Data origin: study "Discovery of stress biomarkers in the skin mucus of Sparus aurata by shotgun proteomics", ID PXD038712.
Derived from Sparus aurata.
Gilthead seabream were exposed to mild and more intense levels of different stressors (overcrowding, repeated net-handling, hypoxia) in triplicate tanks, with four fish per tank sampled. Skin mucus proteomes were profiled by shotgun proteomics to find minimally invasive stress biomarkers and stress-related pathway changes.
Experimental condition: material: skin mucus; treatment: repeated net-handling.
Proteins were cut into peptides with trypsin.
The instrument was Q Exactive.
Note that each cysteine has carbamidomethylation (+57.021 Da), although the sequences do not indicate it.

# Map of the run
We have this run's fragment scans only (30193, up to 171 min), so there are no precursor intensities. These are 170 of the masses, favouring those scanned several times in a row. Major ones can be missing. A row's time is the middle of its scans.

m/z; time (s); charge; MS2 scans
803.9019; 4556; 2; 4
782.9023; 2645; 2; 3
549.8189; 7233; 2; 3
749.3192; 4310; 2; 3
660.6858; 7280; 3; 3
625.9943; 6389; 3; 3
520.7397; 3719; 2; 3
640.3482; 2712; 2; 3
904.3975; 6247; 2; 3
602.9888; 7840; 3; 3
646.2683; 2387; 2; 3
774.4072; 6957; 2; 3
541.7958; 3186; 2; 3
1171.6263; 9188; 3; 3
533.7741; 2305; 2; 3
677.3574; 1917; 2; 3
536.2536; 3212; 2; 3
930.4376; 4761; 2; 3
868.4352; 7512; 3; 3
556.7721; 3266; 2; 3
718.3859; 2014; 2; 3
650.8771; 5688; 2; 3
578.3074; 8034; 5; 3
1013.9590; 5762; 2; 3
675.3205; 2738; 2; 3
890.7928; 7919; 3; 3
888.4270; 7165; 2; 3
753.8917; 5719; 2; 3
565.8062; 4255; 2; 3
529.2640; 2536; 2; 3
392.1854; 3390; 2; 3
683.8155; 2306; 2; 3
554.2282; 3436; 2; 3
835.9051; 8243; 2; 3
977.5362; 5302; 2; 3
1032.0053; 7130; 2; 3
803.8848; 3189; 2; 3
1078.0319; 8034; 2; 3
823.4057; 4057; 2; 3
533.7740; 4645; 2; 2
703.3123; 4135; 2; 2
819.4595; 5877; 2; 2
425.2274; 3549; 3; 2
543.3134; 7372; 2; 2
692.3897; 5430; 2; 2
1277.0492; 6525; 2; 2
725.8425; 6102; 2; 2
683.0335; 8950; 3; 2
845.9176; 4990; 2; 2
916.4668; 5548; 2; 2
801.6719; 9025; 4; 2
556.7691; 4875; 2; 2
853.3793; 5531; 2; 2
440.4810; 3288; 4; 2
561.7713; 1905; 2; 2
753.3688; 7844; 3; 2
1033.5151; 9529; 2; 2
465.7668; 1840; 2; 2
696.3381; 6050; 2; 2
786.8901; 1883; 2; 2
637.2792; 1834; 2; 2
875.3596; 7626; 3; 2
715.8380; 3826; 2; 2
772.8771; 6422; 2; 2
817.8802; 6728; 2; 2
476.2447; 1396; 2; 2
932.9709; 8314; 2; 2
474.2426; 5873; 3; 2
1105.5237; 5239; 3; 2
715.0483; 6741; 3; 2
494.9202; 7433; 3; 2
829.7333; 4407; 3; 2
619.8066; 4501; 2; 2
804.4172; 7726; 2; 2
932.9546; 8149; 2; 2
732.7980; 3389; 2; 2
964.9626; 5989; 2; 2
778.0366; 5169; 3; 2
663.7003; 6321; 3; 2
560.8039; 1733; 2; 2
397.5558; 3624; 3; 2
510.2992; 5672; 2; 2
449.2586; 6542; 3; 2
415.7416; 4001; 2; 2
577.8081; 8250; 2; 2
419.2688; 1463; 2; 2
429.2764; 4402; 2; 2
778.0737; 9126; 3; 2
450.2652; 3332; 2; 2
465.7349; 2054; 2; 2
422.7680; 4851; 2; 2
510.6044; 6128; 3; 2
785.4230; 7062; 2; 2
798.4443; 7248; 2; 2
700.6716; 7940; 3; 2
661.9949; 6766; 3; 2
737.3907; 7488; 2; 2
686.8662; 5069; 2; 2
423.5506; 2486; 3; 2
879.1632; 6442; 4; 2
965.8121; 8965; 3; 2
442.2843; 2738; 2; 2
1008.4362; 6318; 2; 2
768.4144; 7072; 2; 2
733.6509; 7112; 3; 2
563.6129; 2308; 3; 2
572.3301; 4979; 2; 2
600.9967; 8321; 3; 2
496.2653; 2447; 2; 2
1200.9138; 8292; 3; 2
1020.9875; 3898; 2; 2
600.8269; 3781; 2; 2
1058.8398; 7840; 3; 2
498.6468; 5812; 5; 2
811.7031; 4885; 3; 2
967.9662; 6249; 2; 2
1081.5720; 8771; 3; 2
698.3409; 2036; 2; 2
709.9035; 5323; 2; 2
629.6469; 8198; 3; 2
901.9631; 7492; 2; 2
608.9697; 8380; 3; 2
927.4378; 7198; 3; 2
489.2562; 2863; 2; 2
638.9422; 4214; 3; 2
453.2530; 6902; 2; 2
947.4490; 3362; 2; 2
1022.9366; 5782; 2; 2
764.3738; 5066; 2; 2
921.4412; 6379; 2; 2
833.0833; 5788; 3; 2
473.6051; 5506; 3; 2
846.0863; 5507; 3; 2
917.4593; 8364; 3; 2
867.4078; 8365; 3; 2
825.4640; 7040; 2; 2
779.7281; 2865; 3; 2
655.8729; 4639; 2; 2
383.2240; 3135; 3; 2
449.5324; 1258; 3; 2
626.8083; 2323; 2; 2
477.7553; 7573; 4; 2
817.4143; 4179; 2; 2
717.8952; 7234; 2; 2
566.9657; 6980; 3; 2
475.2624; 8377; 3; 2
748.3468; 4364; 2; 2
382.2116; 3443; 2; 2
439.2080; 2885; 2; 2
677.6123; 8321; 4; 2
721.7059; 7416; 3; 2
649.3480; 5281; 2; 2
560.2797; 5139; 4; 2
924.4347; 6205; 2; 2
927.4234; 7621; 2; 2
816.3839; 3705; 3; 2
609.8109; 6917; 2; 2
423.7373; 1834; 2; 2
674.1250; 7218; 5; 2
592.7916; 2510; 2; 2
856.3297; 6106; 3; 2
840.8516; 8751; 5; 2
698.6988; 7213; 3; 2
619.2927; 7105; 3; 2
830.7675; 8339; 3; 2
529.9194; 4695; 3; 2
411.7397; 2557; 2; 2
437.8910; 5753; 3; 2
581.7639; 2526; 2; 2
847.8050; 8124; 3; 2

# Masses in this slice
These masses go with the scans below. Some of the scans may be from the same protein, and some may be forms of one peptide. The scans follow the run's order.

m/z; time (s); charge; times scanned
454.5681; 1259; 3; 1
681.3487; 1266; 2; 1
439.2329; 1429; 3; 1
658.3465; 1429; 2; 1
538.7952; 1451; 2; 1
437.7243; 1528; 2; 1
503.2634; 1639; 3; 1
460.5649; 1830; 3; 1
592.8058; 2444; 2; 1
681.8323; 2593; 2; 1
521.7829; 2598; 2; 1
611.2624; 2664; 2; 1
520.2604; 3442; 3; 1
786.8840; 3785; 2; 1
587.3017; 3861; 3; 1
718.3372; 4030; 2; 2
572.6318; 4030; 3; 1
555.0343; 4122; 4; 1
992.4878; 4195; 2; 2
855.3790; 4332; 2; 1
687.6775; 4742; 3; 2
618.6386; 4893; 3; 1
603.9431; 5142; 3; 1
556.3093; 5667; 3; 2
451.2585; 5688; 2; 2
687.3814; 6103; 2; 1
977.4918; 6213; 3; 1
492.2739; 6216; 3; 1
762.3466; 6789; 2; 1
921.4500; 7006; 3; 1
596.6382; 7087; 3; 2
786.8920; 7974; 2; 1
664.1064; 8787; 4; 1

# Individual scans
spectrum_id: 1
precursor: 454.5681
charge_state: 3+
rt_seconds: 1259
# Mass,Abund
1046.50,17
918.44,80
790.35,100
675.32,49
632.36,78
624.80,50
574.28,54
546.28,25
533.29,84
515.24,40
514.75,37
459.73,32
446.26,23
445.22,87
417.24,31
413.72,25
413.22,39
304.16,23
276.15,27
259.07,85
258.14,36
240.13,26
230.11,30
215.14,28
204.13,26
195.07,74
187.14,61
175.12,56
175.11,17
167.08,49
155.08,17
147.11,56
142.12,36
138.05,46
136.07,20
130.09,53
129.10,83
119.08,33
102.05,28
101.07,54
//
Explained peaks: y1 (175.12), y2 (304.16), y3 (417.24), y4 (546.28), y5 (675.32), y6 (790.35), y7 (918.44), y7++ (459.73), y8 (1046.50), y9++ (574.28), y10++ (624.80), b2 (215.14), y8-H2O++ (514.75), y8-NH3++ (515.24), a2 (187.14), imm Q (101.07), imm E (102.05)
Best hit: ITTQKDEEIER
ID confidence: secure

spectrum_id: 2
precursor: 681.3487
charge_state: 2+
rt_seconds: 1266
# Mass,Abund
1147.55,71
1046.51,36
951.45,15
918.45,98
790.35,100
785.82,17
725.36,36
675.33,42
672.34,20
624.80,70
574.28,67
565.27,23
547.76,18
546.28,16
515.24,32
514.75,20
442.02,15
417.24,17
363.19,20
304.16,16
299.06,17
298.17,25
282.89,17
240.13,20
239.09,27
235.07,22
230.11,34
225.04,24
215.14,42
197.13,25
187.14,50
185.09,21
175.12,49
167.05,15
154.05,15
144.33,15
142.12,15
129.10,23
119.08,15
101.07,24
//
Same neutral mass as scan 1, at another charge and at about the same time. The peaks in common include that scan's y3, y4, y5, y6, y7, y8, y9++ and y10++.
Explained peaks: y1 (175.12), y2 (304.16), y3 (417.24), y4 (546.28), y5 (675.33), y6 (790.35), y7 (918.45), y8 (1046.51), y9 (1147.55), y9++ (574.28), y10++ (624.80), b2 (215.14), y8-H2O++ (514.75), y8-NH3++ (515.24), y9-H2O++ (565.27), b2-H2O (197.13), b3-H2O (298.17), a2 (187.14), parent-H2O++ (672.34), int(TQ) (230.11), imm Q (101.07)
Best hit: ITTQKDEEIER
ID confidence: secure

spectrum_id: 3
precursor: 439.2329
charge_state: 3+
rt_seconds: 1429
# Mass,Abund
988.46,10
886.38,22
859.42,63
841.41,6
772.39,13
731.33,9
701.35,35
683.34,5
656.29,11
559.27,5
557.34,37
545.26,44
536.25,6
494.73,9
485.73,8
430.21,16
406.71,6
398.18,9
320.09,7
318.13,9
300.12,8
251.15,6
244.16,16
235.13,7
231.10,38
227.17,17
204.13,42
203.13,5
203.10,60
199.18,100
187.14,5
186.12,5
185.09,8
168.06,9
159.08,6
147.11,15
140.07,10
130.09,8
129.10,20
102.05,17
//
Explained peaks: y1 (147.11), y2 (204.13), y6 (701.35), y7 (772.39), y8 (859.42), y8++ (430.21), y9 (988.46), y9++ (494.73), y10++ (545.26), b2 (227.17), y1-H2O (129.10), y1-NH3 (130.09), y2-H2O (186.12), y6-H2O (683.34), y8-H2O (841.41), y9-H2O++ (485.73), y10-H2O++ (536.25), a2 (199.18), int(SA) (159.08), int(TE-CO) (203.10), int(TE) (231.10), int(TES-H2O) (300.12), int(TES) (318.13), imm E (102.05)
Best hit: LITESAPREDGK
ID confidence: secure

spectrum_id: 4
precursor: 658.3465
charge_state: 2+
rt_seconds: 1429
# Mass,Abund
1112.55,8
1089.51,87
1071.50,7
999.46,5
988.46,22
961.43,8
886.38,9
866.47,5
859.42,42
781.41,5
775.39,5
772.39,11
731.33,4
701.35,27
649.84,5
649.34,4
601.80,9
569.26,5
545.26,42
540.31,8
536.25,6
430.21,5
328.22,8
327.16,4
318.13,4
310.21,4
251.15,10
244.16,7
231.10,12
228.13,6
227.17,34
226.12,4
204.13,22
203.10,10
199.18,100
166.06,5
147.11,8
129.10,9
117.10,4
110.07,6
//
The same neutral mass as scan 3, at another charge and at about the same time. Recurring here: that scan's y1, y2, y6, y7, y8, y8++, y9 and y10++.
Explained peaks: y1 (147.11), y2 (204.13), y6 (701.35), y7 (772.39), y8 (859.42), y8++ (430.21), y9 (988.46), y10 (1089.51), y10++ (545.26), y11++ (601.80), b2 (227.17), b3 (328.22), b10 (1112.55), y1-H2O (129.10), y10-H2O (1071.50), y10-H2O++ (536.25), b3-H2O (310.21), a2 (199.18), parent-H2O++ (649.34), int(TE-CO) (203.10), int(TE) (231.10), int(TES) (318.13), parent-H2O++ M+1 (649.84)
Best hit: LITESAPREDGK
ID confidence: secure

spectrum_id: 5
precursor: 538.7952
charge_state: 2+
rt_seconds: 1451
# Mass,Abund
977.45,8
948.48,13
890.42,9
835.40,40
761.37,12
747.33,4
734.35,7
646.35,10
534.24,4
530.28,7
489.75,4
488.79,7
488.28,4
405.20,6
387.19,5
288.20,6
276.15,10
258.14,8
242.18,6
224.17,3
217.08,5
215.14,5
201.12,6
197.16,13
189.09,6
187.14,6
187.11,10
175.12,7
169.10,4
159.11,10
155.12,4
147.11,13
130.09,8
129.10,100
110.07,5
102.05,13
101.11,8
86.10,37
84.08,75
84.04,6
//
Explained peaks: y1 (147.11), y2 (276.15), y3 (405.20), y4 (534.24), y6 (734.35), y7 (835.40), y8 (948.48), b2 (242.18), y1-H2O (129.10), y1-NH3 (130.09), y2-H2O (258.14), y3-H2O (387.19), b2-H2O (224.17), a1 (101.11), parent-NH3++ (530.28), imm E-H2O (84.04), imm K-NH3 (84.08), imm L/I (86.10), imm E (102.05)
Best hit: KITSLEEEK
ID confidence: secure

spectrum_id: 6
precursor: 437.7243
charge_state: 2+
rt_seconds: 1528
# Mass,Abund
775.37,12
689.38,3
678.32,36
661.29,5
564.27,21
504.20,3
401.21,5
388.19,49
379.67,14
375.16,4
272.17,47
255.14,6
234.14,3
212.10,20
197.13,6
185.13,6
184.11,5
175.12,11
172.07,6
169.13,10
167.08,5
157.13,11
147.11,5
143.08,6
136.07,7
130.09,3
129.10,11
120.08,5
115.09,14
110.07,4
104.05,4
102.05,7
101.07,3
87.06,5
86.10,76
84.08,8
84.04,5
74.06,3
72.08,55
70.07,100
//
Explained peaks: y1 (175.12), y2 (272.17), y3 (401.21), y4 (564.27), y5 (678.32), y6 (775.37), y6++ (388.19), b2 (197.13), y2-NH3 (255.14), y5-NH3 (661.29), y6-NH3++ (379.67), a2 (169.13), int(PN-CO) (184.11), int(PN) (212.10), int(PNY) (375.16), int(PNYE) (504.20), imm P (70.07), imm V (72.08), imm E-H2O (84.04), imm N (87.06), imm E (102.05), imm Y (136.07)
Best hit: VPNYEPR
ID confidence: secure

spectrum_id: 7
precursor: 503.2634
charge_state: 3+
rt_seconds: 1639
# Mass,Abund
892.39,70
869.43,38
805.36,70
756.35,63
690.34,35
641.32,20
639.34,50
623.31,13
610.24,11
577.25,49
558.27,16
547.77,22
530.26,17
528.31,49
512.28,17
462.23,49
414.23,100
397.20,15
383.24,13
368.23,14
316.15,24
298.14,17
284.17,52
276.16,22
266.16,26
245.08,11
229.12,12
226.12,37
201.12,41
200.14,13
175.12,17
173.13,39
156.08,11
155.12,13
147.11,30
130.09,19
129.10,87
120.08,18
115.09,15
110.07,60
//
Explained peaks: y1 (147.11), y2 (284.17), y3 (383.24), y4 (512.28), y5 (641.32), y6 (756.35), y7 (869.43), y9++ (547.77), y12++ (690.34), b4 (414.23), b6 (639.34), y1-H2O (129.10), y1-NH3 (130.09), y2-H2O (266.16), y5-H2O (623.31), b4-NH3 (397.20), int(PQ) (226.12), int(LD) (229.12), int(DE) (245.08), imm H (110.07)
Best hit: KVADPQLDEEVHK
ID confidence: secure
Likely co-fragmented peptide: LSDLDGETR [z=2] - y1 (175.12), b2 (201.12), y2 (276.16), b3 (316.15), y4 (462.23), y5 (577.25), y7 (805.36), y8 (892.39)

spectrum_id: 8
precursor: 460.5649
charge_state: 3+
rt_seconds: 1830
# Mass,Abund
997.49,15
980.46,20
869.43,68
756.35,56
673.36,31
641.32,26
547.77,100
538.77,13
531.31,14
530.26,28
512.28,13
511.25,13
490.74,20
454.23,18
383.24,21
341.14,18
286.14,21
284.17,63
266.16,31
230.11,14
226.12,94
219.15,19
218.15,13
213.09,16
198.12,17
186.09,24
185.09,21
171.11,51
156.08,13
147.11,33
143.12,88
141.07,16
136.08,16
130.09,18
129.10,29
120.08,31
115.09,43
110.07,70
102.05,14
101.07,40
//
Against scan 7, the neutral mass is about 128.10 Da lighter. The peaks in common include scan 7's y1, y2, y3, y4, y5, y6, y7 and y9++. Moved by the same mass: that scan's b4 to 286.14 (b3 here), b6 to 511.25 (b5 here).
Explained peaks: y1 (147.11), y2 (284.17), y3 (383.24), y4 (512.28), y5 (641.32), y6 (756.35), y7 (869.43), y8 (997.49), y9++ (547.77), b2 (171.11), b3 (286.14), b5 (511.25), y1-H2O (129.10), y1-NH3 (130.09), y2-H2O (266.16), y8-NH3 (980.46), y8-NH3++ (490.74), y9-H2O++ (538.77), a2 (143.12), int(DP-CO) (185.09), int(PQ-CO) (198.12), int(DP) (213.09), int(PQ) (226.12), int(DPQ) (341.14), int(DPQL) (454.23), imm Q (101.07), imm E (102.05), imm H (110.07)
Best hit: VADPQLDEEVHK
ID confidence: secure

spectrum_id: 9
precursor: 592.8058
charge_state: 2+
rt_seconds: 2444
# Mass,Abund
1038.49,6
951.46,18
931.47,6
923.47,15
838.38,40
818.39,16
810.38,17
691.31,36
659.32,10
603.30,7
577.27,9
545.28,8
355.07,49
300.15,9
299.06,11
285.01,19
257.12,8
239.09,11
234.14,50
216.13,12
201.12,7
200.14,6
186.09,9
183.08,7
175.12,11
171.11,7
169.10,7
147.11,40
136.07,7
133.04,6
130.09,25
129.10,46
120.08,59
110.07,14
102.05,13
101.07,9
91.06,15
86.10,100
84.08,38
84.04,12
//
Explained peaks: y1 (147.11), y2 (234.14), b4 (577.27), b5 (691.31), b6 (838.38), b7 (951.46), b8 (1038.49), y1-H2O (129.10), y1-NH3 (130.09), y2-H2O (216.13), a6 (810.38), a7 (923.47), int(IS) (201.12), imm E-H2O (84.04), imm K-NH3 (84.08), imm L/I (86.10), imm Q (101.07), imm E (102.05), imm F (120.08), imm Y (136.07)
Best hit: RQYENFISK
ID confidence: secure

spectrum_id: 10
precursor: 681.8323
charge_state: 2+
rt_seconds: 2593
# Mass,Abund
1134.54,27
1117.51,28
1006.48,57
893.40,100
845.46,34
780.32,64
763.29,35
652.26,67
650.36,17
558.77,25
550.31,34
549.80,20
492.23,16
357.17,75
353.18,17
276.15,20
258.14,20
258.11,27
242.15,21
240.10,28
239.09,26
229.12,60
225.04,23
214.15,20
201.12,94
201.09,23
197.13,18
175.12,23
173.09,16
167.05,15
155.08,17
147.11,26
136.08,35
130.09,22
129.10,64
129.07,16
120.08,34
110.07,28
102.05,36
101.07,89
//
Explained peaks: y1 (147.11), y2 (276.15), y4 (492.23), y5 (652.26), y6 (780.32), y7 (893.40), y8 (1006.48), y9 (1134.54), b2 (229.12), b3 (357.17), y1-H2O (129.10), y1-NH3 (130.09), y2-H2O (258.14), y6-NH3 (763.29), y9-NH3 (1117.51), y9-H2O++ (558.77), a2 (201.12), int(QL-CO) (214.15), int(EQ-H2O) (240.10), int(QL) (242.15), int(EQ) (258.11), imm Q (101.07), imm E (102.05)
Best hit: VEQLLQCSEEK
ID confidence: secure

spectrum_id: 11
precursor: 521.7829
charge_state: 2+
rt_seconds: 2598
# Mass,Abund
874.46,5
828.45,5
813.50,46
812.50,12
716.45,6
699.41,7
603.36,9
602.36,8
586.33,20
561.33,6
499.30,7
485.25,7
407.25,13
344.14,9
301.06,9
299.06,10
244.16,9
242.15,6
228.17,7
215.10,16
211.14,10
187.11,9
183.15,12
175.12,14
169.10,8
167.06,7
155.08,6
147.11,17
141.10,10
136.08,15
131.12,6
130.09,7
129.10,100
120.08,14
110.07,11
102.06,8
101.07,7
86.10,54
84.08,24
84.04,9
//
Explained peaks: y1 (175.12), y4 (499.30), y5 (586.33), y6 (699.41), y7 (828.45), b2 (215.10), b3 (344.14), a2 (187.11), imm E-H2O (84.04), imm L/I (86.10), imm E (102.06)
Best hit: VDEISPNIR
ID confidence: probable

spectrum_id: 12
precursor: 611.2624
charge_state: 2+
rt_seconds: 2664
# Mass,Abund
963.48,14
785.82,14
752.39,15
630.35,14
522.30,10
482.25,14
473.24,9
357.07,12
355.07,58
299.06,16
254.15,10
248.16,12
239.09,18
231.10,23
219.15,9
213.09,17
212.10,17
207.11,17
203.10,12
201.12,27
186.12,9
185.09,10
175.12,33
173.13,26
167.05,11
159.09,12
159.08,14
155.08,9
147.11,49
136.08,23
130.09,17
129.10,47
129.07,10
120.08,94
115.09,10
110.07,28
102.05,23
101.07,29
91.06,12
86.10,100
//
Explained peaks: y1 (147.11), y2 (248.16), y1-H2O (129.10), y1-NH3 (130.09), a2 (207.11), imm E (102.05), imm F (120.08)
Best hit: FSDM[Oxidation]EFSNTK
ID confidence: uncertain

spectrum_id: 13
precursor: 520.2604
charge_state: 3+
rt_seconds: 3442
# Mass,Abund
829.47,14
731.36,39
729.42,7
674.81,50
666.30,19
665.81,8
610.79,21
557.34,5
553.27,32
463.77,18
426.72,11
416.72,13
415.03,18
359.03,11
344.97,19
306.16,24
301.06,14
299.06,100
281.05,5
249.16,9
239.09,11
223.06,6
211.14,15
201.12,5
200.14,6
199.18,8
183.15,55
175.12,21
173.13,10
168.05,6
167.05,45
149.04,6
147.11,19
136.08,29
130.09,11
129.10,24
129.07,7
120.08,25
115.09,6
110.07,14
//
Explained peaks: y1 (175.12), y2 (306.16), y6++ (416.72), y9++ (553.27), y10++ (610.79), y11++ (674.81), y12++ (731.36), b2 (211.14), y11-H2O++ (665.81), y11-NH3++ (666.30), a2 (183.15)
Best hit: PLQDSADRLQEMR
ID confidence: secure

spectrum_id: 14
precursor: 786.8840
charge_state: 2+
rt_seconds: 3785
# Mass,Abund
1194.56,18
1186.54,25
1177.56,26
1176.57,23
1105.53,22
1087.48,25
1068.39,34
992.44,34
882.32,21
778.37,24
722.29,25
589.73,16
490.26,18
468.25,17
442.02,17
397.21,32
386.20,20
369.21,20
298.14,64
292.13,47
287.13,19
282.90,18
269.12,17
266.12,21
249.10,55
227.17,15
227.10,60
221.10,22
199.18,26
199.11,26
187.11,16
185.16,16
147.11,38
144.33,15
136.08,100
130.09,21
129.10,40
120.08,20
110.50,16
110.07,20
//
Explained peaks: y1 (147.11), y4 (490.26), y9 (992.44), y10 (1105.53), y11 (1176.57), b2 (227.10), b3 (298.14), b4 (397.21), b5 (468.25), y1-H2O (129.10), y1-NH3 (130.09), y3-NH3 (386.20), a2 (199.11), a4 (369.21), parent-NH3++ (778.37), int(ASQ-H2O) (269.12), int(ASQ) (287.13), y11 M+1 (1177.56)
Best hit: PEAVAIADNMASQQK
ID confidence: secure

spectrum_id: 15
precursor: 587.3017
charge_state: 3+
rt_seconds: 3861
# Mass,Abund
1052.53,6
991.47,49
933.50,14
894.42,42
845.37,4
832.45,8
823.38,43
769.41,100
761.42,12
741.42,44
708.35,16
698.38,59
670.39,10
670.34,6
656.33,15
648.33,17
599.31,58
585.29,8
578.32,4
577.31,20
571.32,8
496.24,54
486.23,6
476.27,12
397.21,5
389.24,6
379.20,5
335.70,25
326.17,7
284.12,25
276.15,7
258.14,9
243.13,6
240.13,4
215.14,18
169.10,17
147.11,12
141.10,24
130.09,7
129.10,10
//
Explained peaks: y1 (147.11), y2 (276.15), y3 (389.24), y4 (476.27), y6 (708.35), y7 (823.38), y8 (894.42), y9 (991.47), y9++ (496.24), b5 (599.31), b6 (698.38), b7 (769.41), b10 (1052.53), y1-H2O (129.10), y1-NH3 (130.09), y2-H2O (258.14), a5 (571.32), a7 (741.42), int(AP-CO) (141.10), int(AP) (169.10), int(LE-CO) (215.14), int(APA) (240.13), int(LE) (243.13), int(PAD) (284.12), int(EVAP) (397.21), int(AREE) (486.23)
Best hit: LAREEVAPADMTSLEK
ID confidence: secure

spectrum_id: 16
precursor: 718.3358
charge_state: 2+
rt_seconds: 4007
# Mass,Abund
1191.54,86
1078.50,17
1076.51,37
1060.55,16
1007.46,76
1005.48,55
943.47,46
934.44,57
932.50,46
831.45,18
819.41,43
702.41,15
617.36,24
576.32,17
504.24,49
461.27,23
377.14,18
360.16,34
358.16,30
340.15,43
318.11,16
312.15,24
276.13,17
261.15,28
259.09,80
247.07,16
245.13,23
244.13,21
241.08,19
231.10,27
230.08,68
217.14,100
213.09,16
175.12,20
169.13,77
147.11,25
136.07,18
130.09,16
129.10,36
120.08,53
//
Explained peaks: y1 (147.11), y9 (1007.46), y9++ (504.24), y10 (1078.50), b2 (259.09), b3 (358.16), y1-H2O (129.10), y1-NH3 (130.09), y9-CH4SO (943.47), b2-H2O (241.08), b3-H2O (340.15), a2 (231.10)
Best hit: EEVAPADM[Oxidation]TSLEK
ID confidence: probable
Likely co-fragmented peptide: DNFQTEIQTVNK [z=2] - b2 (230.08), y2 (261.15), b3 (377.14), y4 (461.27), y6 (702.41), y7 (831.45), y8 (932.50), y9 (1060.55)

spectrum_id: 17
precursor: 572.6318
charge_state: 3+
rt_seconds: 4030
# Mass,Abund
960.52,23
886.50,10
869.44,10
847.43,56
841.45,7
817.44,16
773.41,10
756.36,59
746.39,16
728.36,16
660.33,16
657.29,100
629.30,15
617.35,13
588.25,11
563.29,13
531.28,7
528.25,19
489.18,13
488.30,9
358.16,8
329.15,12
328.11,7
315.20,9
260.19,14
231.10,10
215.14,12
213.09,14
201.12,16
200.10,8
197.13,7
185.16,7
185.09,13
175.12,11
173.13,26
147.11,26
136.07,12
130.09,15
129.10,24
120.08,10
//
Explained peaks: y1 (147.11), y2 (260.19), y4 (488.30), y5 (617.35), y6 (746.39), y7 (847.43), y8 (960.52), b4 (528.25), b5 (657.29), b5++ (329.15), b6 (756.36), b7 (869.44), y1-H2O (129.10), y1-NH3 (130.09), a5 (629.30), a6 (728.36), a7 (841.45), int(IT-H2O) (197.13), int(TE-H2O) (213.09), int(IT) (215.14), int(TE) (231.10), int(EEV) (358.16), int(TEEE) (489.18)
Best hit: NREQEVITEEEVIK
ID confidence: secure

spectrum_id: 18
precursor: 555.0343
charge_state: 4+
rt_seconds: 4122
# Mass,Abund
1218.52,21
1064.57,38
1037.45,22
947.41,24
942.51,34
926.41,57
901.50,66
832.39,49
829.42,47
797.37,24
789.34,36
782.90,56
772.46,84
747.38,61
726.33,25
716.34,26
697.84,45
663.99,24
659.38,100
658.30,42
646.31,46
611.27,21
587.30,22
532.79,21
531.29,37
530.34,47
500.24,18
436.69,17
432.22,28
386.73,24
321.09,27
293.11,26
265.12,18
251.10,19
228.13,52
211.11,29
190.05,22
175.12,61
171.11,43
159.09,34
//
Explained peaks: y1 (175.12), y4 (530.34), y5 (659.38), y6 (772.46), y6++ (386.73), y7 (901.50), y8 (1064.57), y8++ (532.79), y16+++ (663.99), b2 (228.13), b2-NH3 (211.11), int(VERD) (500.24)
Best hit: VQVERDPEAEYEIENLKR
ID confidence: probable

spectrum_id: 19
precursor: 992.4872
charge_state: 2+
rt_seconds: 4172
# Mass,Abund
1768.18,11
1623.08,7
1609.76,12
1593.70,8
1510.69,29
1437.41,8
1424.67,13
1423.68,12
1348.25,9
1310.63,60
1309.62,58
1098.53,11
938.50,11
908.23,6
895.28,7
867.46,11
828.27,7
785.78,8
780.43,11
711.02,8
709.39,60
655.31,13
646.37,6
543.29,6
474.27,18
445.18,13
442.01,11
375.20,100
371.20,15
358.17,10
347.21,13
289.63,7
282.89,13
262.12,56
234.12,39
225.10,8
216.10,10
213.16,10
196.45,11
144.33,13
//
Explained peaks: y3 (371.20), y6 (709.39), y7 (780.43), y8 (867.46), y9 (938.50), y10 (1098.53), y12 (1309.62), y12++ (655.31), y13 (1423.68), y14 (1510.69), y15 (1609.76), b2 (262.12), b3 (375.20), b4 (474.27), b3-NH3 (358.17), b5-H2O (543.29), a2 (234.12), a3 (347.21), int(LV) (213.16), int(HS) (225.10), y12 M+1 (1310.63), y13 M+1 (1424.67)
Best hit: NFLVSNPNCASAPQLHSK
ID confidence: secure

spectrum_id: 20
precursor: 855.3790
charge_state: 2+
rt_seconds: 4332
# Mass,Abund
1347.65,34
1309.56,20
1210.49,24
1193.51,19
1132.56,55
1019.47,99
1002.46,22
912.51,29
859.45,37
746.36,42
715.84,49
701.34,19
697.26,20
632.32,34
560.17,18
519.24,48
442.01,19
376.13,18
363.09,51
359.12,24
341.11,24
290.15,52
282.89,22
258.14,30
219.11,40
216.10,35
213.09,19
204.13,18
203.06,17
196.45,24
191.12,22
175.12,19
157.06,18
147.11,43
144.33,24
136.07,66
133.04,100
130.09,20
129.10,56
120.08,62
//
Explained peaks: y1 (147.11), y4 (519.24), y5 (632.32), y6 (746.36), y7 (859.45), y8 (1019.47), y9 (1132.56), y11 (1347.65), b2 (203.06), b3 (363.09), y1-H2O (129.10), y1-NH3 (130.09), y2-H2O (258.14), y8-NH3 (1002.46), b5-H2O (560.17), int(CSQ) (376.13), imm C(cam) (133.04)
Best hit: SDCSQLCLNLNEEK
ID confidence: secure

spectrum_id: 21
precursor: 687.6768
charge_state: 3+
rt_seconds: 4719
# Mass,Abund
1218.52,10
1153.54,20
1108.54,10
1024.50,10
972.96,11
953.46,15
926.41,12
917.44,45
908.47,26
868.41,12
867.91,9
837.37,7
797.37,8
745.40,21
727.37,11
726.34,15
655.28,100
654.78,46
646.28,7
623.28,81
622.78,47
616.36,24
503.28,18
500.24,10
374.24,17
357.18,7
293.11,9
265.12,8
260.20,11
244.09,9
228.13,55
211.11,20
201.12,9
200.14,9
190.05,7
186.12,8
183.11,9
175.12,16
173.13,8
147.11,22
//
Compared with scan 18, this peptide measures about 156.10 Da lighter. Shared peaks include scan 18's b2. Shifted by that mass: that scan's y4 to 374.24 (y3 here), y5 to 503.28 (y4 here), y6 to 616.36 (y5 here), y7 to 745.40 (y6 here), y8 to 908.47 (y7 here).
Explained peaks: y1 (147.11), y2 (260.20), y3 (374.24), y4 (503.28), y5 (616.36), y6 (745.40), y7 (908.47), y9 (1108.54), y14++ (867.91), y15++ (917.44), b2 (228.13), b6 (727.37), b8 (953.46), b9 (1024.50), b10 (1153.54), y16-NH3++ (972.96), b2-NH3 (211.11), a2 (200.14), int(EN) (244.09), int(EY-CO) (265.12), int(EY) (293.11), int(QVE) (357.18), int(VERD) (500.24), y14++ M+1 (868.41)
Best hit: VQVERDPEAEYEIENLK
ID confidence: secure

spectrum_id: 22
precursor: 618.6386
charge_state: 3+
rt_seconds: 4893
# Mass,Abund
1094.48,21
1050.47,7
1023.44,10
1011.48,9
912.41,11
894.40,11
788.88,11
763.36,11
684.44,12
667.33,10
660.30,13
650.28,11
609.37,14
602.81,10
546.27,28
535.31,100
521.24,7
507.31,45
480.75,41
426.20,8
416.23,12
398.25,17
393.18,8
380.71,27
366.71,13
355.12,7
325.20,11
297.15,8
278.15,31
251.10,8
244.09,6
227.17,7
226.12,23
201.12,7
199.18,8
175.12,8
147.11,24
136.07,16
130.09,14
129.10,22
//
Explained peaks: y1 (147.11), y2 (278.15), y3 (393.18), y4 (521.24), y5 (650.28), y6 (763.36), y7 (894.40), y8 (1023.44), y9 (1094.48), y11++ (660.30), b3 (398.25), b4 (535.31), b6++ (380.71), b7++ (416.23), b8++ (480.75), b9++ (546.27), b10++ (602.81), b11++ (667.33), b13++ (788.88), y1-H2O (129.10), y1-NH3 (130.09), a4 (507.31), int(PQ) (226.12), int(QD) (244.09), int(PQA) (297.15), int(PQAE) (426.20)
Best hit: RLQHPQAEMIEQDMK
ID confidence: secure

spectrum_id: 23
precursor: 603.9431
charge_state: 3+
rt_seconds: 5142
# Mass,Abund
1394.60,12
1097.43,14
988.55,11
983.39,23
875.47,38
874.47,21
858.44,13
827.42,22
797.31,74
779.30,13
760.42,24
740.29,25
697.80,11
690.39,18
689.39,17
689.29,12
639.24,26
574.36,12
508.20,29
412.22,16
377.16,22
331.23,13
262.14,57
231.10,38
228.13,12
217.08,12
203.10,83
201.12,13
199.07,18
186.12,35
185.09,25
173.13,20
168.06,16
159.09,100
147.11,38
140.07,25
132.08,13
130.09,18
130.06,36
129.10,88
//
Explained peaks: y1 (147.11), y2 (262.14), y3 (377.16), y4 (508.20), y5 (639.24), y6 (740.29), y7 (797.31), y8 (983.39), y9 (1097.43), y12 (1394.60), y12++ (697.80), b2 (231.10), b8 (827.42), y1-H2O (129.10), y1-NH3 (130.09), y7-H2O (779.30), y12-NH3++ (689.29), a2 (203.10), int(SI-CO) (173.13), int(PS) (185.09), int(GK) (186.12), int(SI) (201.12), int(IN) (228.13), int(EGKP) (412.22), imm W (159.09)
Best hit: TEGKPSINWGTMMDDK
ID confidence: secure

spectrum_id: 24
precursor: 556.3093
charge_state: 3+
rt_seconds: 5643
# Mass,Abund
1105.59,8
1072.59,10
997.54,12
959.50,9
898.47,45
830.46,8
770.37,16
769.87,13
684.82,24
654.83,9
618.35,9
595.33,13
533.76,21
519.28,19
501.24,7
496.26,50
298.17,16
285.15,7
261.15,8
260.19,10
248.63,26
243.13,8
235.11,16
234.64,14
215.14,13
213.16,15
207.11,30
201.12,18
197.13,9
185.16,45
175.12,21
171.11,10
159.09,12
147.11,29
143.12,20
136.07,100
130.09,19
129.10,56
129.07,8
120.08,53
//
Explained peaks: y1 (147.11), y2 (260.19), y7 (830.46), y8 (959.50), y9 (1072.59), b4 (496.26), b4++ (248.63), b5 (595.33), b5++ (298.17), b9++ (533.76), b11++ (654.83), y1-H2O (129.10), y1-NH3 (130.09)
Best hit: RTTHVLENDLEVLK
ID confidence: secure

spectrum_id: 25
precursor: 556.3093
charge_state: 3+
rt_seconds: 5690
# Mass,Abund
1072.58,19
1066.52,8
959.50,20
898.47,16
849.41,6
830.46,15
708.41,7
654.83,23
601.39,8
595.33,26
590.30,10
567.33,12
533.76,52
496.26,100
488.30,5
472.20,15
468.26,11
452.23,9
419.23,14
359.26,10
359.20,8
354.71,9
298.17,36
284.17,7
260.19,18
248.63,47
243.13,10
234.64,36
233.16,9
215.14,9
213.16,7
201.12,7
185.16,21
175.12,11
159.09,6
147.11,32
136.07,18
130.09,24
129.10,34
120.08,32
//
The same precursor as scan 24. Shared peaks include scan 24's b5++, b9++, b11++, y1, y2, y7, y8 and y9.
Explained peaks: y1 (147.11), y2 (260.19), y3 (359.26), y4 (488.30), y5 (601.39), y7 (830.46), y8 (959.50), y9 (1072.58), b3 (359.20), b4 (496.26), b4++ (248.63), b5 (595.33), b5++ (298.17), b6 (708.41), b6++ (354.71), b7++ (419.23), b9 (1066.52), b9++ (533.76), b10++ (590.30), b11++ (654.83), y1-H2O (129.10), y1-NH3 (130.09), a4 (468.26), a5 (567.33), int(VL-CO) (185.16), int(VL) (213.16), int(LE-CO) (215.14), int(LE) (243.13), int(LEND) (472.20)
Best hit: RTTHVLENDLEVLK
ID confidence: secure

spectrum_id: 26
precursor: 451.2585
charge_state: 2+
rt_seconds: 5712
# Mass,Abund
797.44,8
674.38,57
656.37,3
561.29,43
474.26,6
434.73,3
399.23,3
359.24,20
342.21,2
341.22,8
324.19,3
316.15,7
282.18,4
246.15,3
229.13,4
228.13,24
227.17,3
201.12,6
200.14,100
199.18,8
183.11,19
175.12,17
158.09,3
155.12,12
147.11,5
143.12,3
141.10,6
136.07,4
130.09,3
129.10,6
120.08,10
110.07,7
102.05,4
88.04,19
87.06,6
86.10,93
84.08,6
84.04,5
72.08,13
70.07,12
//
Explained peaks: y1 (175.12), y2 (246.15), y3 (359.24), y4 (474.26), y5 (561.29), y6 (674.38), b2 (228.13), b3 (341.22), y1-NH3 (158.09), y2-NH3 (229.13), y3-NH3 (342.21), b3-NH3 (324.19), a1 (87.06), a2 (200.14), int(LS-H2O) (183.11), int(LL-CO) (199.18), int(LS) (201.12), int(LL) (227.17), int(LSD) (316.15), imm L/I (86.10), imm D (88.04)
Best hit: NLLSDLAR
ID confidence: secure

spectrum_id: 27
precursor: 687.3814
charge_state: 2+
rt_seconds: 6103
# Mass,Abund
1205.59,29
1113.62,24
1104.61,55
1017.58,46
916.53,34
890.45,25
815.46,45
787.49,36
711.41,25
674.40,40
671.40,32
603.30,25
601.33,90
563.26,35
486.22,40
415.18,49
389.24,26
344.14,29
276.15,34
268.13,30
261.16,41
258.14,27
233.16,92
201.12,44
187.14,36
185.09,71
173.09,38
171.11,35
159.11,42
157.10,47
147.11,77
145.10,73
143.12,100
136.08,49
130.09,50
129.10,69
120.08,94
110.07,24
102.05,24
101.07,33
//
Explained peaks: y1 (147.11), y2 (276.15), y3 (389.24), y6 (674.40), y7 (787.49), y8 (916.53), y9 (1017.58), y10 (1104.61), y11++ (601.33), b2 (173.09), y1-H2O (129.10), y1-NH3 (130.09), y2-H2O (258.14), a2 (145.10), int(PSTE) (415.18), imm E (102.05)
Best hit: TAPSTELTALIEK
ID confidence: secure

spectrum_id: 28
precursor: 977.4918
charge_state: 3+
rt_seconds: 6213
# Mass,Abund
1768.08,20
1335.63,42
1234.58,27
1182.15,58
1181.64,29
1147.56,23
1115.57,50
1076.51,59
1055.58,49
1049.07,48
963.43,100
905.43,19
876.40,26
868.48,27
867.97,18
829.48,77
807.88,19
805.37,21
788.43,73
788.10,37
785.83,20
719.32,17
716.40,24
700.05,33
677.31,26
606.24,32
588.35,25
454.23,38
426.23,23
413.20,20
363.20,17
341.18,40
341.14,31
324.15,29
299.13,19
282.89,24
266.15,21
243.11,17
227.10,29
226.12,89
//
Explained peaks: y6 (677.31), y7 (805.37), y8 (876.40), y9 (963.43), y10 (1076.51), y11 (1147.56), y12 (1234.58), y13 (1335.63), b5 (588.35), b6 (716.40), b7 (829.48), b9 (1055.58), int(PEP) (324.15), int(PVDT) (413.20)
Best hit: KFQALQIPEPVDTQTSAISAQEAESNK
ID confidence: probable

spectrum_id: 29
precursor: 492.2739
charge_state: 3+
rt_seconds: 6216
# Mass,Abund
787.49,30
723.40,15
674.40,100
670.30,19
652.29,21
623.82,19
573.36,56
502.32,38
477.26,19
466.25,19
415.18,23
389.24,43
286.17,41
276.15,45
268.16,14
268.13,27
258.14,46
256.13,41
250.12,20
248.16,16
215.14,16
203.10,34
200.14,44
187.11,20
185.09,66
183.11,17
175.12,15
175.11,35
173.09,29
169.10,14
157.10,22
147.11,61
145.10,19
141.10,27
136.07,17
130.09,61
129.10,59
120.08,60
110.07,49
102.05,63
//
Relative to scan 27, the neutral mass is about 101.05 Da heavier. Shared peaks include scan 27's y1, y2, y3, y6 and y7.
Explained peaks: y1 (147.11), y2 (276.15), y3 (389.24), y4 (502.32), y5 (573.36), y6 (674.40), y7 (787.49), b2 (203.10), y1-H2O (129.10), y1-NH3 (130.09), y2-H2O (258.14), b2-H2O (185.09), b3-H2O (256.13), b7-H2O (670.30), a2 (175.11), int(AP-CO) (141.10), int(TA-CO) (145.10), int(AP) (169.10), int(TA) (173.09), int(LT) (215.14), int(LTA-H2O) (268.16), int(LTA) (286.17), int(PSTE) (415.18), imm E (102.05)
Best hit: TTAPSTELTALIEK
ID confidence: secure

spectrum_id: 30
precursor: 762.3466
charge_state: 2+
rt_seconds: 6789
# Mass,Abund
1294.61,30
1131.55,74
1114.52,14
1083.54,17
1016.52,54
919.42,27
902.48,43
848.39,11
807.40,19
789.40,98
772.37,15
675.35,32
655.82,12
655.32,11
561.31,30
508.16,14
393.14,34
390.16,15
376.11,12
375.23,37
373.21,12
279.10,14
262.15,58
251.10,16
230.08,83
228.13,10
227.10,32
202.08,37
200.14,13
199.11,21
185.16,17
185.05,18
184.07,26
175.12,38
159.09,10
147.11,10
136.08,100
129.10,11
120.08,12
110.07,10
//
Explained peaks: y1 (175.12), y2 (262.15), y3 (375.23), y4 (561.31), y5 (675.35), y6 (789.40), y7 (902.48), y8 (1016.52), y9 (1131.55), y10 (1294.61), b2 (230.08), b3 (393.14), b4 (508.16), y6-NH3 (772.37), y9-NH3 (1114.52), b3-NH3 (376.11), a2 (202.08), int(NL-CO) (200.14), int(NL) (228.13), int(DY-CO) (251.10), int(DY) (279.10), imm Y (136.08), imm W (159.09)
Best hit: NDYDNLNNWLSR
ID confidence: secure

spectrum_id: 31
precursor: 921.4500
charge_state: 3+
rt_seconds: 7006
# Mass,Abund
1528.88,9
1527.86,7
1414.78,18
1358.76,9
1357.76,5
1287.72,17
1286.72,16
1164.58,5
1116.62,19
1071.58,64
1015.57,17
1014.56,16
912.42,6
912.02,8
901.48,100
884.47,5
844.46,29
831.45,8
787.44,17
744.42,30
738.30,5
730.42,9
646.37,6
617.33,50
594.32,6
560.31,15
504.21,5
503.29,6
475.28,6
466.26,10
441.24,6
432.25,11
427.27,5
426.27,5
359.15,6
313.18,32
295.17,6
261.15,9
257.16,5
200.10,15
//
Explained peaks: -
Best hit: unassigned
Some peaks fit a peptide that may have been co-isolated: QALLGAGLTLGTPATTINK [z=2] - b2 (200.10), y2 (261.15), b3 (313.18), b4 (426.27), y4 (475.28), y7 (744.42), y11 (1116.62), y13 (1286.72), y15 (1414.78)

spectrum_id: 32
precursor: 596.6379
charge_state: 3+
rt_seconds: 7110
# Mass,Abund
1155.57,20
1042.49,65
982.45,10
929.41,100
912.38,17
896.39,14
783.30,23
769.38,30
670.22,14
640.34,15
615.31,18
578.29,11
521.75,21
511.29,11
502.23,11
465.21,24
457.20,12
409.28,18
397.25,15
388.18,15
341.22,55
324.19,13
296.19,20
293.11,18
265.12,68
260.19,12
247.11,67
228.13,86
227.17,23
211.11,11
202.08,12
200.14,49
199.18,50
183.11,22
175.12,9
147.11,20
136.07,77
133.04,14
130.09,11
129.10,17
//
Explained peaks: y1 (147.11), y2 (260.19), y3 (397.25), y4 (511.29), y5 (640.34), y6 (769.38), y7 (929.41), y7++ (465.21), y8 (1042.49), y8++ (521.75), y9 (1155.57), y9++ (578.29), b2 (293.11), y1-H2O (129.10), y1-NH3 (130.09), y7-NH3 (912.38), b3-H2O (388.18), b4-H2O (502.23), b5-H2O (615.31), a2 (265.12), int(LL-CO) (199.18), int(LN-CO) (200.14), int(LL) (227.17), int(LN) (228.13), int(LNL) (341.22), imm C(cam) (133.04), imm Y (136.07)
Best hit: EYLNLLICEENHLK
ID confidence: secure

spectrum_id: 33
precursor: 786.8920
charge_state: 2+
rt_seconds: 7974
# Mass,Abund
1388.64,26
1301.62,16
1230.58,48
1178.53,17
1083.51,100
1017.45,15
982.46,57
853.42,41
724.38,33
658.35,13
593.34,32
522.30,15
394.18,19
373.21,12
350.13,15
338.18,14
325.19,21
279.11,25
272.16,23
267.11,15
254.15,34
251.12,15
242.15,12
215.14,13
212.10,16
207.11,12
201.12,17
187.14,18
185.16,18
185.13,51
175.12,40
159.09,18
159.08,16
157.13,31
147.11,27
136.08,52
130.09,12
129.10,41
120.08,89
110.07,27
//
Explained peaks: y1 (175.12), y2 (338.18), y4 (522.30), y5 (593.34), y6 (724.38), y7 (853.42), y8 (982.46), y9 (1083.51), y10 (1230.58), y11 (1301.62), y12 (1388.64), b2 (185.13), b3 (272.16), b3-H2O (254.15), b4-H2O (325.19), a2 (157.13), int(AS) (159.08), imm F (120.08), imm Y (136.08)
Best hit: LASAFTEEMAALYR
ID confidence: secure

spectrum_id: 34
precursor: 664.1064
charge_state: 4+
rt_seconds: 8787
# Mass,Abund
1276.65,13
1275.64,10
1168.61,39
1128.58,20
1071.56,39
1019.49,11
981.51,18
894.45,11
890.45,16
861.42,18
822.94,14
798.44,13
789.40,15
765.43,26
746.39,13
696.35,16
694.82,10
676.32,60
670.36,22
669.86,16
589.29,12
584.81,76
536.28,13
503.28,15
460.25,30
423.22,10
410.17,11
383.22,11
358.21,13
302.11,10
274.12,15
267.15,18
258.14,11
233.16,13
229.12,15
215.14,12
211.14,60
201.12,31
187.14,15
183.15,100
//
Explained peaks: y4 (503.28), y6 (746.39), y7 (861.42), y9 (1071.56), y9++ (536.28), b2 (211.14), b3 (358.21), b10 (1168.61), b10++ (584.81), b12++ (669.86), y2-NH3 (258.14), a2 (183.15), int(DL-CO) (201.12), int(DL) (229.12), int(FFD) (410.17), int(PPLD) (423.22), b12++ M+1 (670.36)
Best hit: PLFFDLALNHVAFPPLDDKVEQK
ID confidence: probable

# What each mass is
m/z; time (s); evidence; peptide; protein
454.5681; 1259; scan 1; ITTQKDEEIER; PPL
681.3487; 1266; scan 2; ITTQKDEEIER; PPL
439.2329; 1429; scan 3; LITESAPREDGK; PPL
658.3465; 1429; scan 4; LITESAPREDGK; PPL
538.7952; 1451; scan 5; KITSLEEEK; PPL
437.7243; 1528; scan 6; VPNYEPR; PPL
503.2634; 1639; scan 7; KVADPQLDEEVHK; PPL
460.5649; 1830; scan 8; VADPQLDEEVHK; PPL
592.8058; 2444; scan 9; RQYENFISK; PPL
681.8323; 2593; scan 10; VEQLLQCSEEK; PPL
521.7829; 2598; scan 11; VDEISPNIR; SRP68
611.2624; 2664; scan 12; FSDM[Oxidation]EFSNTK (uncertain); PPL, if the peptide is right
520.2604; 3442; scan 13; PLQDSADRLQEMR; PPL
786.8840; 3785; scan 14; PEAVAIADNMASQQK; PPL
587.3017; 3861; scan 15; LAREEVAPADMTSLEK; PPL
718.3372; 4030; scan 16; EEVAPADM[Oxidation]TSLEK; PPL
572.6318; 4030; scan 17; NREQEVITEEEVIK; PPL
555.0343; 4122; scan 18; VQVERDPEAEYEIENLKR; PPL
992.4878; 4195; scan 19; NFLVSNPNCASAPQLHSK; PPL
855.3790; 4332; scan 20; SDCSQLCLNLNEEK; LUZP1
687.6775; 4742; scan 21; VQVERDPEAEYEIENLK; PPL
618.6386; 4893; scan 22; RLQHPQAEMIEQDMK; PPL
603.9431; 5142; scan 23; TEGKPSINWGTMMDDK; PPL
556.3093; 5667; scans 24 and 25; RTTHVLENDLEVLK; PPL
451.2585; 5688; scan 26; NLLSDLAR; PPL
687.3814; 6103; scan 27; TAPSTELTALIEK; PPL
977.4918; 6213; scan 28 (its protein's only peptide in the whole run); KFQALQIPEPVDTQTSAISAQEAESNK; ATP synthase subunit d, mitochondrial (A0A671TY78) (rests on one peptide)
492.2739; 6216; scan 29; TTAPSTELTALIEK; PPL
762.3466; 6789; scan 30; NDYDNLNNWLSR; PPL
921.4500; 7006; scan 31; unlabelled; -
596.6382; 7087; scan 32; EYLNLLICEENHLK; PPL
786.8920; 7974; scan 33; LASAFTEEMAALYR; SRP68
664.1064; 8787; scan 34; PLFFDLALNHVAFPPLDDKVEQK; SRP68

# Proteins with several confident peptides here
- Scans 1, 2, 3, 4, 5, 6, 7, 8, 9, 10, 13, 14, 15, 16, 17, 18, 19, 21, 22, 23, 24, 25, 26, 27, 29, 30 and 32: 24 peptides of Periplakin (PPL, A0A671V0I1). These scans cover residues 16-29, 90-104, 126-141, 249-257, 300-313, 453-467, 538-550, 572-589, 600-610, 635-650, 737-755, 772-779, 941-953, 963-976, 1047-1060, 1158-1166, 1506-1523, 1597-1608 and 1627-1637 of its 1758 residues. Scan 12 may belong here too.
- Scans 11, 33 and 34: 3 peptides of Signal recognition particle subunit SRP68 (SRP68, A0A671YGS2). These scans cover residues 189-202, 205-213 and 553-575 of its 592 residues.